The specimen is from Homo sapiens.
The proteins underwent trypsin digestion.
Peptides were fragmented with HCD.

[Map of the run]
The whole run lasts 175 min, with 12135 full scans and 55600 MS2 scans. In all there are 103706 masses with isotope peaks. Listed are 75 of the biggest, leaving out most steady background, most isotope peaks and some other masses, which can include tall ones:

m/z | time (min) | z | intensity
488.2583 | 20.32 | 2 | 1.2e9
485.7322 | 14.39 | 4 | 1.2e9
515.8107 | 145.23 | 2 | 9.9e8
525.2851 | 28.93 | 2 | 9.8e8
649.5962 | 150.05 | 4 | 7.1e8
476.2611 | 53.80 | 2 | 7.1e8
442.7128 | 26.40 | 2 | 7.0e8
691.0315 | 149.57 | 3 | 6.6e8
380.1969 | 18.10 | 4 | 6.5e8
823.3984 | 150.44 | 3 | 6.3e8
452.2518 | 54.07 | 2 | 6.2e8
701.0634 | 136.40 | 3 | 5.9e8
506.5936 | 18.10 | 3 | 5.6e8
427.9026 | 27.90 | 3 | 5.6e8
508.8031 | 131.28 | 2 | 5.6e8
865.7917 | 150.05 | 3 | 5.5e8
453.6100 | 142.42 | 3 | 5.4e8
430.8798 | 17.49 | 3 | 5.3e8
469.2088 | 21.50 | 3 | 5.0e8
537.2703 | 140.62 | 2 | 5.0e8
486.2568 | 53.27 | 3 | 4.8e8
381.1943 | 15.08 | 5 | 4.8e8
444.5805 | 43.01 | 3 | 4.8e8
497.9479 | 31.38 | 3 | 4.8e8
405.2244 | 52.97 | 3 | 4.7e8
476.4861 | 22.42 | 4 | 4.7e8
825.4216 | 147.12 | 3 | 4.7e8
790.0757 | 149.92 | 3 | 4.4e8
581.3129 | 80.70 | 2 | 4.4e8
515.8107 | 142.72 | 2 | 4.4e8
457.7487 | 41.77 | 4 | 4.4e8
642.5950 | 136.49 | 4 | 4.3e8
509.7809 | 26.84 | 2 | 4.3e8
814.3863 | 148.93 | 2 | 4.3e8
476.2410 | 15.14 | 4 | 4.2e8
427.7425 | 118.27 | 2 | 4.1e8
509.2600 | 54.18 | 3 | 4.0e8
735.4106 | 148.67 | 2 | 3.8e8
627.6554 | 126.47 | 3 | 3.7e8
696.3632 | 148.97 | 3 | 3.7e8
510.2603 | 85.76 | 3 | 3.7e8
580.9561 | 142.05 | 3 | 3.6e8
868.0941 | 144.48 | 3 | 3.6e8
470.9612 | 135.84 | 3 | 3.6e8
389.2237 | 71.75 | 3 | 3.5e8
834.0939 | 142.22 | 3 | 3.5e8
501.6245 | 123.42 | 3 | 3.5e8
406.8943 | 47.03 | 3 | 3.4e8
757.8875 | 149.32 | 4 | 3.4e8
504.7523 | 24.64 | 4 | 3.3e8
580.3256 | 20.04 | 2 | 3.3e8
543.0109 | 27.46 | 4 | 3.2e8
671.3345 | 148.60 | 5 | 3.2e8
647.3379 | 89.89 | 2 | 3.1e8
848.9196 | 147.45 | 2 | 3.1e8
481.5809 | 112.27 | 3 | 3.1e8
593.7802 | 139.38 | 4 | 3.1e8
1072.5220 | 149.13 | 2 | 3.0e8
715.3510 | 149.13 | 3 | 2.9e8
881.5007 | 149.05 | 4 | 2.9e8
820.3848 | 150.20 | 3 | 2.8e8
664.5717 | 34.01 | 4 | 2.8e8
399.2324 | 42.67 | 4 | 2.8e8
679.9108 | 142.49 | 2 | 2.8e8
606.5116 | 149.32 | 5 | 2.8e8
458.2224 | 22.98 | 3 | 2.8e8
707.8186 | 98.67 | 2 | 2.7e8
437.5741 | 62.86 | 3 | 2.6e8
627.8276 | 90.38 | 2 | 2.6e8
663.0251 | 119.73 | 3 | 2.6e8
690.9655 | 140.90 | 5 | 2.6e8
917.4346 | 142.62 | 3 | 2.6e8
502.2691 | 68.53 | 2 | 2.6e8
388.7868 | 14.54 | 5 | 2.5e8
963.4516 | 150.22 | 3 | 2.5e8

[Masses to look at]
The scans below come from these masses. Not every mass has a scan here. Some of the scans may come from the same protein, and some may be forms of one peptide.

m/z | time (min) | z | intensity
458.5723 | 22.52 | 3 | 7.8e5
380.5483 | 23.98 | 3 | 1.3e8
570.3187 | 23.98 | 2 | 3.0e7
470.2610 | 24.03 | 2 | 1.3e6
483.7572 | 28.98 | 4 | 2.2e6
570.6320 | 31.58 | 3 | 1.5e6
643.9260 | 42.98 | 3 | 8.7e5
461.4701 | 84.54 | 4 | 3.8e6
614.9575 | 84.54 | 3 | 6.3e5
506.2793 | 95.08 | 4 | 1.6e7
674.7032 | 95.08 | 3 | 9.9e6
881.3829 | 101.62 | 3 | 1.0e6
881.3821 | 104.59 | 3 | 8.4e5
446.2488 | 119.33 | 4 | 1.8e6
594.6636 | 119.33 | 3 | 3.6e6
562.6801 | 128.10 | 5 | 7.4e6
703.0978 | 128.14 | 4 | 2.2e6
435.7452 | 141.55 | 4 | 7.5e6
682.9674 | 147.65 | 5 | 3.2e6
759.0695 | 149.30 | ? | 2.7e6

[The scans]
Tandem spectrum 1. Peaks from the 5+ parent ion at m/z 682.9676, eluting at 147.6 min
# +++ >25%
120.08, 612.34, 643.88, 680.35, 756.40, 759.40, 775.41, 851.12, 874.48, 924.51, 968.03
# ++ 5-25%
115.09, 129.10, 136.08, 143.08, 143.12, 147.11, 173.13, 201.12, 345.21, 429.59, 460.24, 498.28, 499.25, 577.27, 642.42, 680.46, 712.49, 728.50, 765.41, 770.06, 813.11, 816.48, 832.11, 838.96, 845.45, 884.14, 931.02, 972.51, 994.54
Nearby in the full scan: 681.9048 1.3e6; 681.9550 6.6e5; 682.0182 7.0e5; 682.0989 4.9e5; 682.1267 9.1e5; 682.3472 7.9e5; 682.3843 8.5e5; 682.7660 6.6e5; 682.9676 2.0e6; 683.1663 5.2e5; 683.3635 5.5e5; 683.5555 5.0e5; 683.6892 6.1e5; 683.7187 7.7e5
Marked peaks: y1 (147.11); y12++ (643.88); y12+++ (429.59); y15++ (838.96); y16++ (874.48); y17++ (931.02); y21+++ (756.40); y22+++ (775.41); y23+++ (813.11); y24+++ (832.11); y25+++ (851.12); y26+++ (884.14); b2 (143.08); b6 (499.25); b7 (612.34); b8 (759.40); b11 (972.51); y1-H2O (129.10); a2 (115.09); internal SL-CO (173.13); internal SL (201.12); imm(F) (120.08)
Match: AAGGIELFVGGIGPDGHIAFNEPGSSLVSRTRVK as its M+2 isotope (0.90)
Source protein: Glucosamine-6-phosphate deaminase 1 (GNPDA1, P46926)

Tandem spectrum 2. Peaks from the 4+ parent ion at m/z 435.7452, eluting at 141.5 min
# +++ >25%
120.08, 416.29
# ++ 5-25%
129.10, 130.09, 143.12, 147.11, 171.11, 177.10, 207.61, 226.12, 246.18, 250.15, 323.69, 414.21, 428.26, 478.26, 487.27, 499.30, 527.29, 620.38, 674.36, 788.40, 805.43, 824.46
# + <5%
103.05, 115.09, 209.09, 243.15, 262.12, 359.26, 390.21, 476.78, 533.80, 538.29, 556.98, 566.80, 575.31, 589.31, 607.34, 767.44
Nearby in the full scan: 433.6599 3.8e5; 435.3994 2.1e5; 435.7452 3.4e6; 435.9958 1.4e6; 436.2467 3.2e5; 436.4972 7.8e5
Marked peaks: y1 (147.11); y2 (246.18); y3 (359.26); y4 (416.29); y6 (620.38); y7 (767.44); y8 (824.46); y9++ (476.78); y10++ (533.80); y11++ (607.34); y15+++ (556.98); b4 (414.21); b4++ (207.61); b5 (527.29); b6 (674.36); b7 (788.40); b9++ (487.27); b11++ (589.31); y1-H2O (129.10); y1-NH3 (130.09); b9-H2O++ (478.26); a2 (115.09); a5 (499.30); internal GL-CO (143.12); internal GL (171.11); internal NK (243.15); internal FN (262.12); internal FNK (390.21); imm(F) (120.08)
Match: AARDIFNKGFGFGLVK (0.99)
Source protein: Non-selective voltage-gated ion channel VDAC2 (VDAC2, P45880)

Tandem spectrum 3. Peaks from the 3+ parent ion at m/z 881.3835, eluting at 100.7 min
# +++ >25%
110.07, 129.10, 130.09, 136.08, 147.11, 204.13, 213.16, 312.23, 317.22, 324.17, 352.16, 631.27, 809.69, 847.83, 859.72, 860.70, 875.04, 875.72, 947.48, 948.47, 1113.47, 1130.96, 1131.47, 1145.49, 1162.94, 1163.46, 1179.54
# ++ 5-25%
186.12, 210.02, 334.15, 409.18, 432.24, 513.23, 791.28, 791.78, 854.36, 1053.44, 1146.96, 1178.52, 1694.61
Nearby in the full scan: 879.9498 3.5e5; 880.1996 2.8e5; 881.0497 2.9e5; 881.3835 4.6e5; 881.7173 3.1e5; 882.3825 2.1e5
Marked peaks: y1 (147.11); y2 (204.13); y3 (317.22); y4 (432.24); y9 (947.48); b13++ (791.78); b20++ (1163.46); y1-H2O (129.10); y1-NH3 (130.09); y2-H2O (186.12); internal PPSYAD (631.27); imm(H) (110.07); imm(Y) (136.08)
Match: MAT(ph)HGQTC(cam)ARPMC(cam)IPPSYADLGK (0.50); or MATHGQT(ph)C(cam)ARPMC(cam)IPPSYADLGK (0.30)
These differ only in where the modification sits.
Source protein: Non-selective voltage-gated ion channel VDAC2 (VDAC2, P45880), if the peptide is right

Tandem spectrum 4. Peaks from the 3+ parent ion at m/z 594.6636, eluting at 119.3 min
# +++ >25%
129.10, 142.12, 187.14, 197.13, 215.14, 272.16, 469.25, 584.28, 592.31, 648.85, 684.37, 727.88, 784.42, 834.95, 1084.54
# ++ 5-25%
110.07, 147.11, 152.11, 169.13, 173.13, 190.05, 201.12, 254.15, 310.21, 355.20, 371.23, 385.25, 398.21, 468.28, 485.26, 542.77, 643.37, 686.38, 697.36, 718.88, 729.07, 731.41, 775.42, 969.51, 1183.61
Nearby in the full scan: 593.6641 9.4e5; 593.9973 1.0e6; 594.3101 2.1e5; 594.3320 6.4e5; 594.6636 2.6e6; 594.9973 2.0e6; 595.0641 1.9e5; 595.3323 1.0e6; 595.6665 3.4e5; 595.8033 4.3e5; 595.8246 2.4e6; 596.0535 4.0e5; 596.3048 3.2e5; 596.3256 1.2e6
Marked peaks: y1 (147.11); y4 (398.21); y5 (469.25); y6 (584.28); y7 (697.36); y10 (969.51); y10++ (485.26); y11 (1084.54); y11++ (542.77); y12 (1183.61); y12++ (592.31); y13++ (648.85); y14++ (684.37); y15++ (727.88); y16++ (784.42); y17++ (834.95); b2 (215.14); y1-H2O (129.10); y15-H2O++ (718.88); y16-H2O++ (775.42); b2-H2O (197.13); b3-H2O (310.21); b5-H2O (468.28); a2 (187.14); internal LS-CO (173.13); internal LS (201.12); internal LSA-H2O (254.15); internal LSA (272.16); internal SALV (371.23); internal LSAL (385.25); imm(H) (110.07)
Match: LTLSALVDGKSIN(deam)AGGHK (0.99)
Source protein: Non-selective voltage-gated ion channel VDAC2 (VDAC2, P45880)

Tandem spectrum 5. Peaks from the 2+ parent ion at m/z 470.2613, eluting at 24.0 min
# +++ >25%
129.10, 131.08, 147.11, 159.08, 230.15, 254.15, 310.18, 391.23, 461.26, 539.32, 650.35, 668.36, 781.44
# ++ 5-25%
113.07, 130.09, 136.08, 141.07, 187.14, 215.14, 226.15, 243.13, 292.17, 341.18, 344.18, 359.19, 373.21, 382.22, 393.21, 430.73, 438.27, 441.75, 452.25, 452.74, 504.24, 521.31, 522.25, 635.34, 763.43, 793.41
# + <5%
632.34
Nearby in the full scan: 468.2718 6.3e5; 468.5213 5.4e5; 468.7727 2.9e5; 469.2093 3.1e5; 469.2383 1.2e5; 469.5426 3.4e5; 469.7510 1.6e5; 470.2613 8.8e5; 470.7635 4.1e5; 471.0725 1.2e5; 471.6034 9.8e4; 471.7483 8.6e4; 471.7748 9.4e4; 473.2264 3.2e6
Marked peaks: y1 (147.11); y2 (310.18); y3 (438.27); y4 (539.32); y5 (668.36); y6 (781.44); y6++ (391.23); y7++ (441.75); b2 (159.08); b7 (793.41); y1-H2O (129.10); y1-NH3 (130.09); y2-H2O (292.17); y4-H2O (521.31); y5-H2O (650.35); y6-H2O (763.43); y6-H2O++ (382.22); b2-H2O (141.07); b3-H2O (254.15); a2 (131.08); p-H2O++ (461.26); internal TL-CO (187.14); internal TL (215.14); internal TK (230.15); internal LE (243.13); internal ETK-H2O (341.18); internal TLE (344.18); internal ETK (359.19); internal TKY (393.21); internal ETKY (522.25); imm(Y) (136.08)
Match: GTLETKYK (0.99)
Source protein: Non-selective voltage-gated ion channel VDAC2 (VDAC2, P45880)

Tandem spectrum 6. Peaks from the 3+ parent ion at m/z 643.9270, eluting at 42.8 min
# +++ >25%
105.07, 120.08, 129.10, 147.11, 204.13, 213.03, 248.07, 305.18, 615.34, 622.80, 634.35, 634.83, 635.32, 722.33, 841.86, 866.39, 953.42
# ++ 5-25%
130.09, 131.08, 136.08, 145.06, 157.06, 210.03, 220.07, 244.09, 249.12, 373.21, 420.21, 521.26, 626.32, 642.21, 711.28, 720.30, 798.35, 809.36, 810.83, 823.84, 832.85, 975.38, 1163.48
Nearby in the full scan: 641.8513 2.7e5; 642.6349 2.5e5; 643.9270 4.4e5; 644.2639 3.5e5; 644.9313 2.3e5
Marked peaks: y1 (147.11); y2 (204.13); y3 (305.18); y4 (420.21); y5 (521.26); y7 (722.33); y8 (809.36); y9 (866.39); y10 (953.42); y14++ (720.30); y16++ (798.35); y17++ (841.86); b2 (248.07); b6 (642.21); y1-H2O (129.10); y1-NH3 (130.09); y14-H2O++ (711.28); y17-H2O++ (832.85); a2 (220.07); internal SG (145.06); imm(F) (120.08)
Match: SC(cam)SGVEFSTSGSSNTDTGK plus a sodium ion in place of a proton (+21.982 Da), site not determined (0.90)
Source protein: Non-selective voltage-gated ion channel VDAC2 (VDAC2, P45880)

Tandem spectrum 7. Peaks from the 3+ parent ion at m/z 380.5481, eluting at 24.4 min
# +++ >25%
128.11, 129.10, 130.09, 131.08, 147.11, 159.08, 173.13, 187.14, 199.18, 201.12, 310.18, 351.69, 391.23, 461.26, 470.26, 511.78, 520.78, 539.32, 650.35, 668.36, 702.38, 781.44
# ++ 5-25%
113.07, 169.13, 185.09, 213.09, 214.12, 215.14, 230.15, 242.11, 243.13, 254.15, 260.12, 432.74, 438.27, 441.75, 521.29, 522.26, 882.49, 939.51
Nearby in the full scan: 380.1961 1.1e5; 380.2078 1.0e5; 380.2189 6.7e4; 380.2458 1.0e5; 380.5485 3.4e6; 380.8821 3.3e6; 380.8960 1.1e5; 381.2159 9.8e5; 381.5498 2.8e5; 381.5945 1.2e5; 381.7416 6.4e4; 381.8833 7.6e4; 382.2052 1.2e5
Relative to scan 5, this peptide measures about 200.11 Da heavier. The peaks in common include scan 5's y1, y2, y3, y4, y5, y6, y6++ and y7++.
Marked peaks: y1 (147.11); y2 (310.18); y3 (438.27); y4 (539.32); y5 (668.36); y6 (781.44); y6++ (391.23); y7 (882.49); y7++ (441.75); y8 (939.51); y8++ (470.26); y9++ (520.78); b2 (201.12); y1-H2O (129.10); y1-NH3 (130.09); y5-H2O (650.35); y7-H2O++ (432.74); y8-H2O++ (461.26); y9-H2O++ (511.78); a2 (173.13); a3 (230.15); internal TG-CO (131.08); internal TG (159.08); internal TL-CO (187.14); internal TL (215.14); internal TGT-H2O (242.11); internal LE (243.13); internal TGT (260.12); internal ETKY (522.26)
Match: VTGTLETKYK (0.99)
Source protein: Non-selective voltage-gated ion channel VDAC2 (VDAC2, P45880)

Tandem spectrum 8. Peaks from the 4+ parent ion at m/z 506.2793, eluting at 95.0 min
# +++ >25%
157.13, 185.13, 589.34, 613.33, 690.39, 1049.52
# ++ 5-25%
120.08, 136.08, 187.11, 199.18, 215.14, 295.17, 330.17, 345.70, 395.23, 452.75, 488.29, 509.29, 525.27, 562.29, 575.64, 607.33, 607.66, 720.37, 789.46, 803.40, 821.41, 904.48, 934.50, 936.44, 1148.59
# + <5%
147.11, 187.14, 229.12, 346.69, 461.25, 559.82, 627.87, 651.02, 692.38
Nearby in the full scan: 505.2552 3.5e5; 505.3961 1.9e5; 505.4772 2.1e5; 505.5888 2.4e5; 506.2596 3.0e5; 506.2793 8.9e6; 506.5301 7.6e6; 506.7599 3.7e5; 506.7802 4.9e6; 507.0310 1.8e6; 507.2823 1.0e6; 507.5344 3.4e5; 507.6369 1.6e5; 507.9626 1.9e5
Marked peaks: y1 (147.11); y4 (488.29); y5 (589.34); y5++ (295.17); y6 (690.39); y6++ (345.70); y7 (789.46); y7++ (395.23); y9++ (509.29); y15+++ (575.64); y16+++ (613.33); y17+++ (651.02); b2 (185.13); b8 (904.48); b8++ (452.75); b10++ (559.82); a2 (157.13); internal TL-CO (187.14); internal TL (215.14); internal LD (229.12); internal TLD (330.17); imm(Y) (136.08)
Match: ALLERTGYTLDVTTGQRK (0.99)
Source protein: Heterogeneous nuclear ribonucleoprotein R (HNRNPR, O43390) (or a close relative)

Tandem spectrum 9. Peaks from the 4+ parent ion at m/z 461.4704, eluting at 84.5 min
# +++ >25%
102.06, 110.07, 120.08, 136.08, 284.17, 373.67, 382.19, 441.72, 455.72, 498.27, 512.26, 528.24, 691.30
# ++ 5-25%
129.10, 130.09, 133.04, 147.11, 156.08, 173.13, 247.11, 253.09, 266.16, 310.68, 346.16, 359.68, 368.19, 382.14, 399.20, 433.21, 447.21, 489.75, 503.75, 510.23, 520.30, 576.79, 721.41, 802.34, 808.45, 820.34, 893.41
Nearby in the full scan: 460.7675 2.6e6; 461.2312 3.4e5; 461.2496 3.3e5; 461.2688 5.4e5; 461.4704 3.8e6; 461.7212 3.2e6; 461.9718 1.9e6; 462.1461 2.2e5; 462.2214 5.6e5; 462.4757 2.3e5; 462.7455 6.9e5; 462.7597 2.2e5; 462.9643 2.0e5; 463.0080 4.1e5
Marked peaks: y1 (147.11); y2 (284.17); y3 (399.20); y4 (528.24); y5 (691.30); y5++ (346.16); y6 (820.34); b6++ (382.19); b7++ (455.72); b8++ (512.26); b9++ (576.79); y1-H2O (129.10); y1-NH3 (130.09); y2-H2O (266.16); y4-H2O (510.23); y6-H2O (802.34); b6-NH3++ (373.67); b7-NH3 (893.41); b7-NH3++ (447.21); b8-NH3++ (503.75); internal DH (253.09); internal EDH (382.14); imm(E) (102.06); imm(H) (110.07); imm(F) (120.08); imm(C(cam)) (133.04); imm(Y) (136.08)
Match: KNRGFC(cam)FLEYEDHK (0.99)
Source protein: Heterogeneous nuclear ribonucleoprotein R (HNRNPR, O43390) (or a close relative)

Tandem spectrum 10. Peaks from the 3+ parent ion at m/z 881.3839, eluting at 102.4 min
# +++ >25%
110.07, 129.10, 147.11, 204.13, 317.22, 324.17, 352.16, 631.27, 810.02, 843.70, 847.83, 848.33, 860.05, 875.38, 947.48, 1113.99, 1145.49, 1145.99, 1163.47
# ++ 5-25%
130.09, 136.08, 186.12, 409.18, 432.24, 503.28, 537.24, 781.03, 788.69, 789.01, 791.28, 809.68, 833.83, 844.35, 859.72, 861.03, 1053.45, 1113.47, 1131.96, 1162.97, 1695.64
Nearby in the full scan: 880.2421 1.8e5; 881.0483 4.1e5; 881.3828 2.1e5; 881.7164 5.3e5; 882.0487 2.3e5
Marked peaks: y1 (147.11); y2 (204.13); y3 (317.22); y4 (432.24); y5 (503.28); y9 (947.48); b14++ (848.33); b20++ (1163.47); y1-H2O (129.10); y1-NH3 (130.09); y2-H2O (186.12); p-H2O+++ (875.38); internal PPSYAD (631.27); imm(H) (110.07); imm(Y) (136.08)
Match: MAT(ph)HGQTC(cam)ARPMC(cam)IPPSYADLGK (0.50); or MATHGQT(ph)C(cam)ARPMC(cam)IPPSYADLGK (0.30)
These differ only in where the modification sits.
Source protein: Non-selective voltage-gated ion channel VDAC2 (VDAC2, P45880), if the peptide is right

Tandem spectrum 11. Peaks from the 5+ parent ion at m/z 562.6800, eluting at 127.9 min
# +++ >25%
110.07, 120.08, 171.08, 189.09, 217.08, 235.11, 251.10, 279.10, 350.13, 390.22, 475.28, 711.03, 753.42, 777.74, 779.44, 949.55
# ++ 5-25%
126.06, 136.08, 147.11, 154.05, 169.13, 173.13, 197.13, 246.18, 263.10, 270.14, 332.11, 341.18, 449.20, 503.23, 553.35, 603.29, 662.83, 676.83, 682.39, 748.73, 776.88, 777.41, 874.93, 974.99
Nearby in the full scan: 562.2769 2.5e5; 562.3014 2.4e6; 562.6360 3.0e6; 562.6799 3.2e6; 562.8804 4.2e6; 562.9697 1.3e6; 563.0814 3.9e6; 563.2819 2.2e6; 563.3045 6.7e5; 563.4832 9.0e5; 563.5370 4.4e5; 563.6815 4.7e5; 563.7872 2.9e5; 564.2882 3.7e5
Marked peaks: y1 (147.11); y2 (246.18); y5 (553.35); y6 (682.39); y7 (779.44); y7++ (390.22); y18+++ (711.03); y19+++ (748.73); y20+++ (777.74); b2 (217.08); a2 (189.09); internal FS (235.11); internal DF (263.10); imm(H) (110.07); imm(F) (120.08); imm(Y) (136.08)
Match: SEDFSLPAYMDRRDHPLPEVAHVK (0.90)
Source protein: Cytochrome c oxidase subunit 4 isoform 1, mitochondrial (COX4I1, P13073)
Looks chimeric with: DYAVSTVPVADGLHLK (3+, m/z 562.30): b2 (279.10); b3 (350.13); b4 (449.20); y7 (753.42); y9 (949.55)

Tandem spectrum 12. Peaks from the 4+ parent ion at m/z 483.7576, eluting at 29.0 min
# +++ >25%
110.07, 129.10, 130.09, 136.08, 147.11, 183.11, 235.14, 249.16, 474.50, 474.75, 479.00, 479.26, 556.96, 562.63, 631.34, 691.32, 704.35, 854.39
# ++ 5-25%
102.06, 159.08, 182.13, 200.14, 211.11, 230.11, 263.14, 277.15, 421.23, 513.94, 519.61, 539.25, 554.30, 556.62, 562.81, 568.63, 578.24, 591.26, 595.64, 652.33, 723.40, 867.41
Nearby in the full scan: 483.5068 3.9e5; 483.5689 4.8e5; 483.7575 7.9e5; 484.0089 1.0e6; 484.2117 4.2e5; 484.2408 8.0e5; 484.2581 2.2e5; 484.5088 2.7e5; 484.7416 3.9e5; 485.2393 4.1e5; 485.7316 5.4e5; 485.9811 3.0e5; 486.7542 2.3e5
Marked peaks: y1 (147.11); y9++ (562.81); y10++ (631.34); y10+++ (421.23); y12++ (723.40); y14+++ (568.63); b15+++ (595.64); y1-H2O (129.10); y1-NH3 (130.09); y9-NH3++ (554.30); b2-NH3 (211.11); b5-H2O (539.25); b6-H2O (652.33); a2 (200.14); p-H2O++++ (479.00); p-NH3++++ (479.26); imm(E) (102.06); imm(H) (110.07)
Match: QVEEALHQLHARDKEK as its M+1 isotope (0.90)
Source protein: 26S proteasome non-ATPase regulatory subunit 9 (PSMD9, O00233)

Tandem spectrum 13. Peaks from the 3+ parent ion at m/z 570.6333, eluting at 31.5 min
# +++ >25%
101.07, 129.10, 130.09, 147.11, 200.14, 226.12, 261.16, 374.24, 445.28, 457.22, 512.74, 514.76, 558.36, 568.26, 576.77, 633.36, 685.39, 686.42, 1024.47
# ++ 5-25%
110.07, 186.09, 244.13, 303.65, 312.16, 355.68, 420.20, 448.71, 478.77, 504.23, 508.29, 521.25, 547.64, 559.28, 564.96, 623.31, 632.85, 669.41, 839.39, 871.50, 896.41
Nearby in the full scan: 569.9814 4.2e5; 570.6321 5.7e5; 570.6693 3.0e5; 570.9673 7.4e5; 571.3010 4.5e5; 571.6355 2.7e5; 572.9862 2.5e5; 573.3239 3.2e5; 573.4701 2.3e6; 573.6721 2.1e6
Marked peaks: y1 (147.11); y2 (261.16); y3 (374.24); y4 (445.28); y5 (558.36); y6 (686.42); y8 (871.50); b4 (508.29); b5 (623.31); b5++ (312.16); b6++ (355.68); b7 (839.39); b7++ (420.20); b8 (896.41); b8++ (448.71); b9 (1024.47); b9++ (512.74); b10++ (576.77); y1-H2O (129.10); y1-NH3 (130.09); y2-NH3 (244.13); b5-NH3++ (303.65); b9-NH3++ (504.23); b10-NH3++ (568.26); p-NH3+++ (564.96); internal GQ (186.09); imm(Q) (101.07); imm(H) (110.07)
Match: KELHDSEGQQLALNK (0.99)
Source protein: Serine/threonine-protein kinase MRCK alpha (CDC42BPA, Q5VT25)

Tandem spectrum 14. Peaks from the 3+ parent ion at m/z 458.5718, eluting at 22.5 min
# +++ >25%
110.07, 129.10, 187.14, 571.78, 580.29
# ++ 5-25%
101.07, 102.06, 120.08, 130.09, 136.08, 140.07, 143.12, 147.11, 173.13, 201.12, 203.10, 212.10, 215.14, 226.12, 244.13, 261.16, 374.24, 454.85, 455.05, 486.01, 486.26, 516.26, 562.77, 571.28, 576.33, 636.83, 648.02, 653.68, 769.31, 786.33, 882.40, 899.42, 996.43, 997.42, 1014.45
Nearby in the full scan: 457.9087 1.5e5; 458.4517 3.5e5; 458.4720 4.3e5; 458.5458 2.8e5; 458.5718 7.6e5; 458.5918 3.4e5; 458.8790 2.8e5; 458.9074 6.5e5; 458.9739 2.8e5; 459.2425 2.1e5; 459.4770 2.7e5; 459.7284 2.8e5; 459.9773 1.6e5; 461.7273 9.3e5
Marked peaks: y1 (147.11); y2 (261.16); y3 (374.24); y8++ (516.26); y9++ (580.29); y10++ (636.83); b2 (215.14); y1-H2O (129.10); y1-NH3 (130.09); y2-NH3 (244.13); y9-H2O++ (571.28); y9-NH3++ (571.78); a2 (187.14); imm(Q) (101.07); imm(E) (102.06)
Match: TLQQEREDLNK (0.99)
Source protein: Serine/threonine-protein kinase MRCK alpha (CDC42BPA, Q5VT25)

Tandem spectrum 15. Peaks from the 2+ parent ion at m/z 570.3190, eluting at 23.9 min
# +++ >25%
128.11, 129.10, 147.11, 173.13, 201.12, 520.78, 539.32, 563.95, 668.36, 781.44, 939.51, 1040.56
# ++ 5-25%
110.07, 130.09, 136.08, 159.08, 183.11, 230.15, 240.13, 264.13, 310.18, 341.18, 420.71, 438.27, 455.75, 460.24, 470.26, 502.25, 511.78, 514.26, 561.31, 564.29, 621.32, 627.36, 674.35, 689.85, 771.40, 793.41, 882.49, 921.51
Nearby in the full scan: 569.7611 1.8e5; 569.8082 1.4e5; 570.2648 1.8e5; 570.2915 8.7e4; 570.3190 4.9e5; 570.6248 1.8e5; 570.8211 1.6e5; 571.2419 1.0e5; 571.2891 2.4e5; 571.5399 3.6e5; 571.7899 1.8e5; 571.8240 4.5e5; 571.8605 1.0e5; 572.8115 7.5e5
The same neutral mass as scan 7, at another charge. Shared peaks include that scan's y3, y4, y5, y6, y7, y8, y8++ and y9++.
Marked peaks: y1 (147.11); y2 (310.18); y3 (438.27); y4 (539.32); y5 (668.36); y6 (781.44); y7 (882.49); y8 (939.51); y8++ (470.26); y9 (1040.56); y9++ (520.78); b2 (201.12); y1-H2O (129.10); y1-NH3 (130.09); y8-H2O (921.51); y9-H2O++ (511.78); b2-H2O (183.11); b3-H2O (240.13); b4-H2O (341.18); a2 (173.13); a3 (230.15); p-H2O++ (561.31); internal TG (159.08); imm(Y) (136.08)
Match: VTGTLETKYK (0.99)
Source protein: Non-selective voltage-gated ion channel VDAC2 (VDAC2, P45880)

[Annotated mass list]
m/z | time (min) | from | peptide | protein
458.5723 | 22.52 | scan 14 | TLQQEREDLNK | CDC42BPA
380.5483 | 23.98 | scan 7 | VTGTLETKYK | VDAC2
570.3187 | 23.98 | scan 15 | VTGTLETKYK | VDAC2
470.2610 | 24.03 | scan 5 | GTLETKYK | VDAC2
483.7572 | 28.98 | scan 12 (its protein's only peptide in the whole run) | QVEEALHQLHARDKEK as its M+1 isotope | PSMD9 (rests on one peptide)
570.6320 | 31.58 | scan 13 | KELHDSEGQQLALNK | CDC42BPA
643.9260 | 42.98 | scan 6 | SC(cam)SGVEFSTSGSSNTDTGK + a sodium ion in place of a proton (+21.982 Da) (site open) | VDAC2
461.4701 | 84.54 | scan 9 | KNRGFC(cam)FLEYEDHK | HNRNPR (or a close relative)
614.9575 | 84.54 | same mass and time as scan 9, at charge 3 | KNRGFC(cam)FLEYEDHK | HNRNPR (or a close relative)
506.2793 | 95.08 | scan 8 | ALLERTGYTLDVTTGQRK | HNRNPR (or a close relative)
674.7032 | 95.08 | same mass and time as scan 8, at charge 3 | ALLERTGYTLDVTTGQRK | HNRNPR (or a close relative)
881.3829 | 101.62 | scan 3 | MAT(ph)HGQTC(cam)ARPMC(cam)IPPSYADLGK (uncertain) | VDAC2, if the peptide is right
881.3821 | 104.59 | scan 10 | MAT(ph)HGQTC(cam)ARPMC(cam)IPPSYADLGK (uncertain) | VDAC2, if the peptide is right
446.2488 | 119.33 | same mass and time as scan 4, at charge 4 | LTLSALVDGKSIN(deam)AGGHK | VDAC2
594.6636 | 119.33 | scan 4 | LTLSALVDGKSIN(deam)AGGHK | VDAC2
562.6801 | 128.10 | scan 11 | SEDFSLPAYMDRRDHPLPEVAHVK | COX4I1
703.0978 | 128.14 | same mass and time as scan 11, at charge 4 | SEDFSLPAYMDRRDHPLPEVAHVK | COX4I1
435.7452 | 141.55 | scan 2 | AARDIFNKGFGFGLVK | VDAC2
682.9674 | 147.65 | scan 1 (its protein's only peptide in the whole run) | AAGGIELFVGGIGPDGHIAFNEPGSSLVSRTRVK as its M+2 isotope | GNPDA1 (rests on one peptide)
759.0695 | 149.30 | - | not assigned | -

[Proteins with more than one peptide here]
- Scans 2, 4, 5, 6, 7 and 15: 5 peptides of Non-selective voltage-gated ion channel VDAC2 (VDAC2, P45880). These scans cover residues 24-39, 46-74 and 268-285 of its 294 residues. Scans 3 and 10 may belong here too.
- Scans 8 and 9: 2 peptides of Heterogeneous nuclear ribonucleoprotein R (HNRNPR, O43390). These scans cover residues 129-146 and 287-300 of its 633 residues. Each could also come from a close relative.
- Scans 13 and 14: 2 peptides of Serine/threonine-protein kinase MRCK alpha (CDC42BPA, Q5VT25). These scans cover residues 539-549 and 720-734 of its 1732 residues.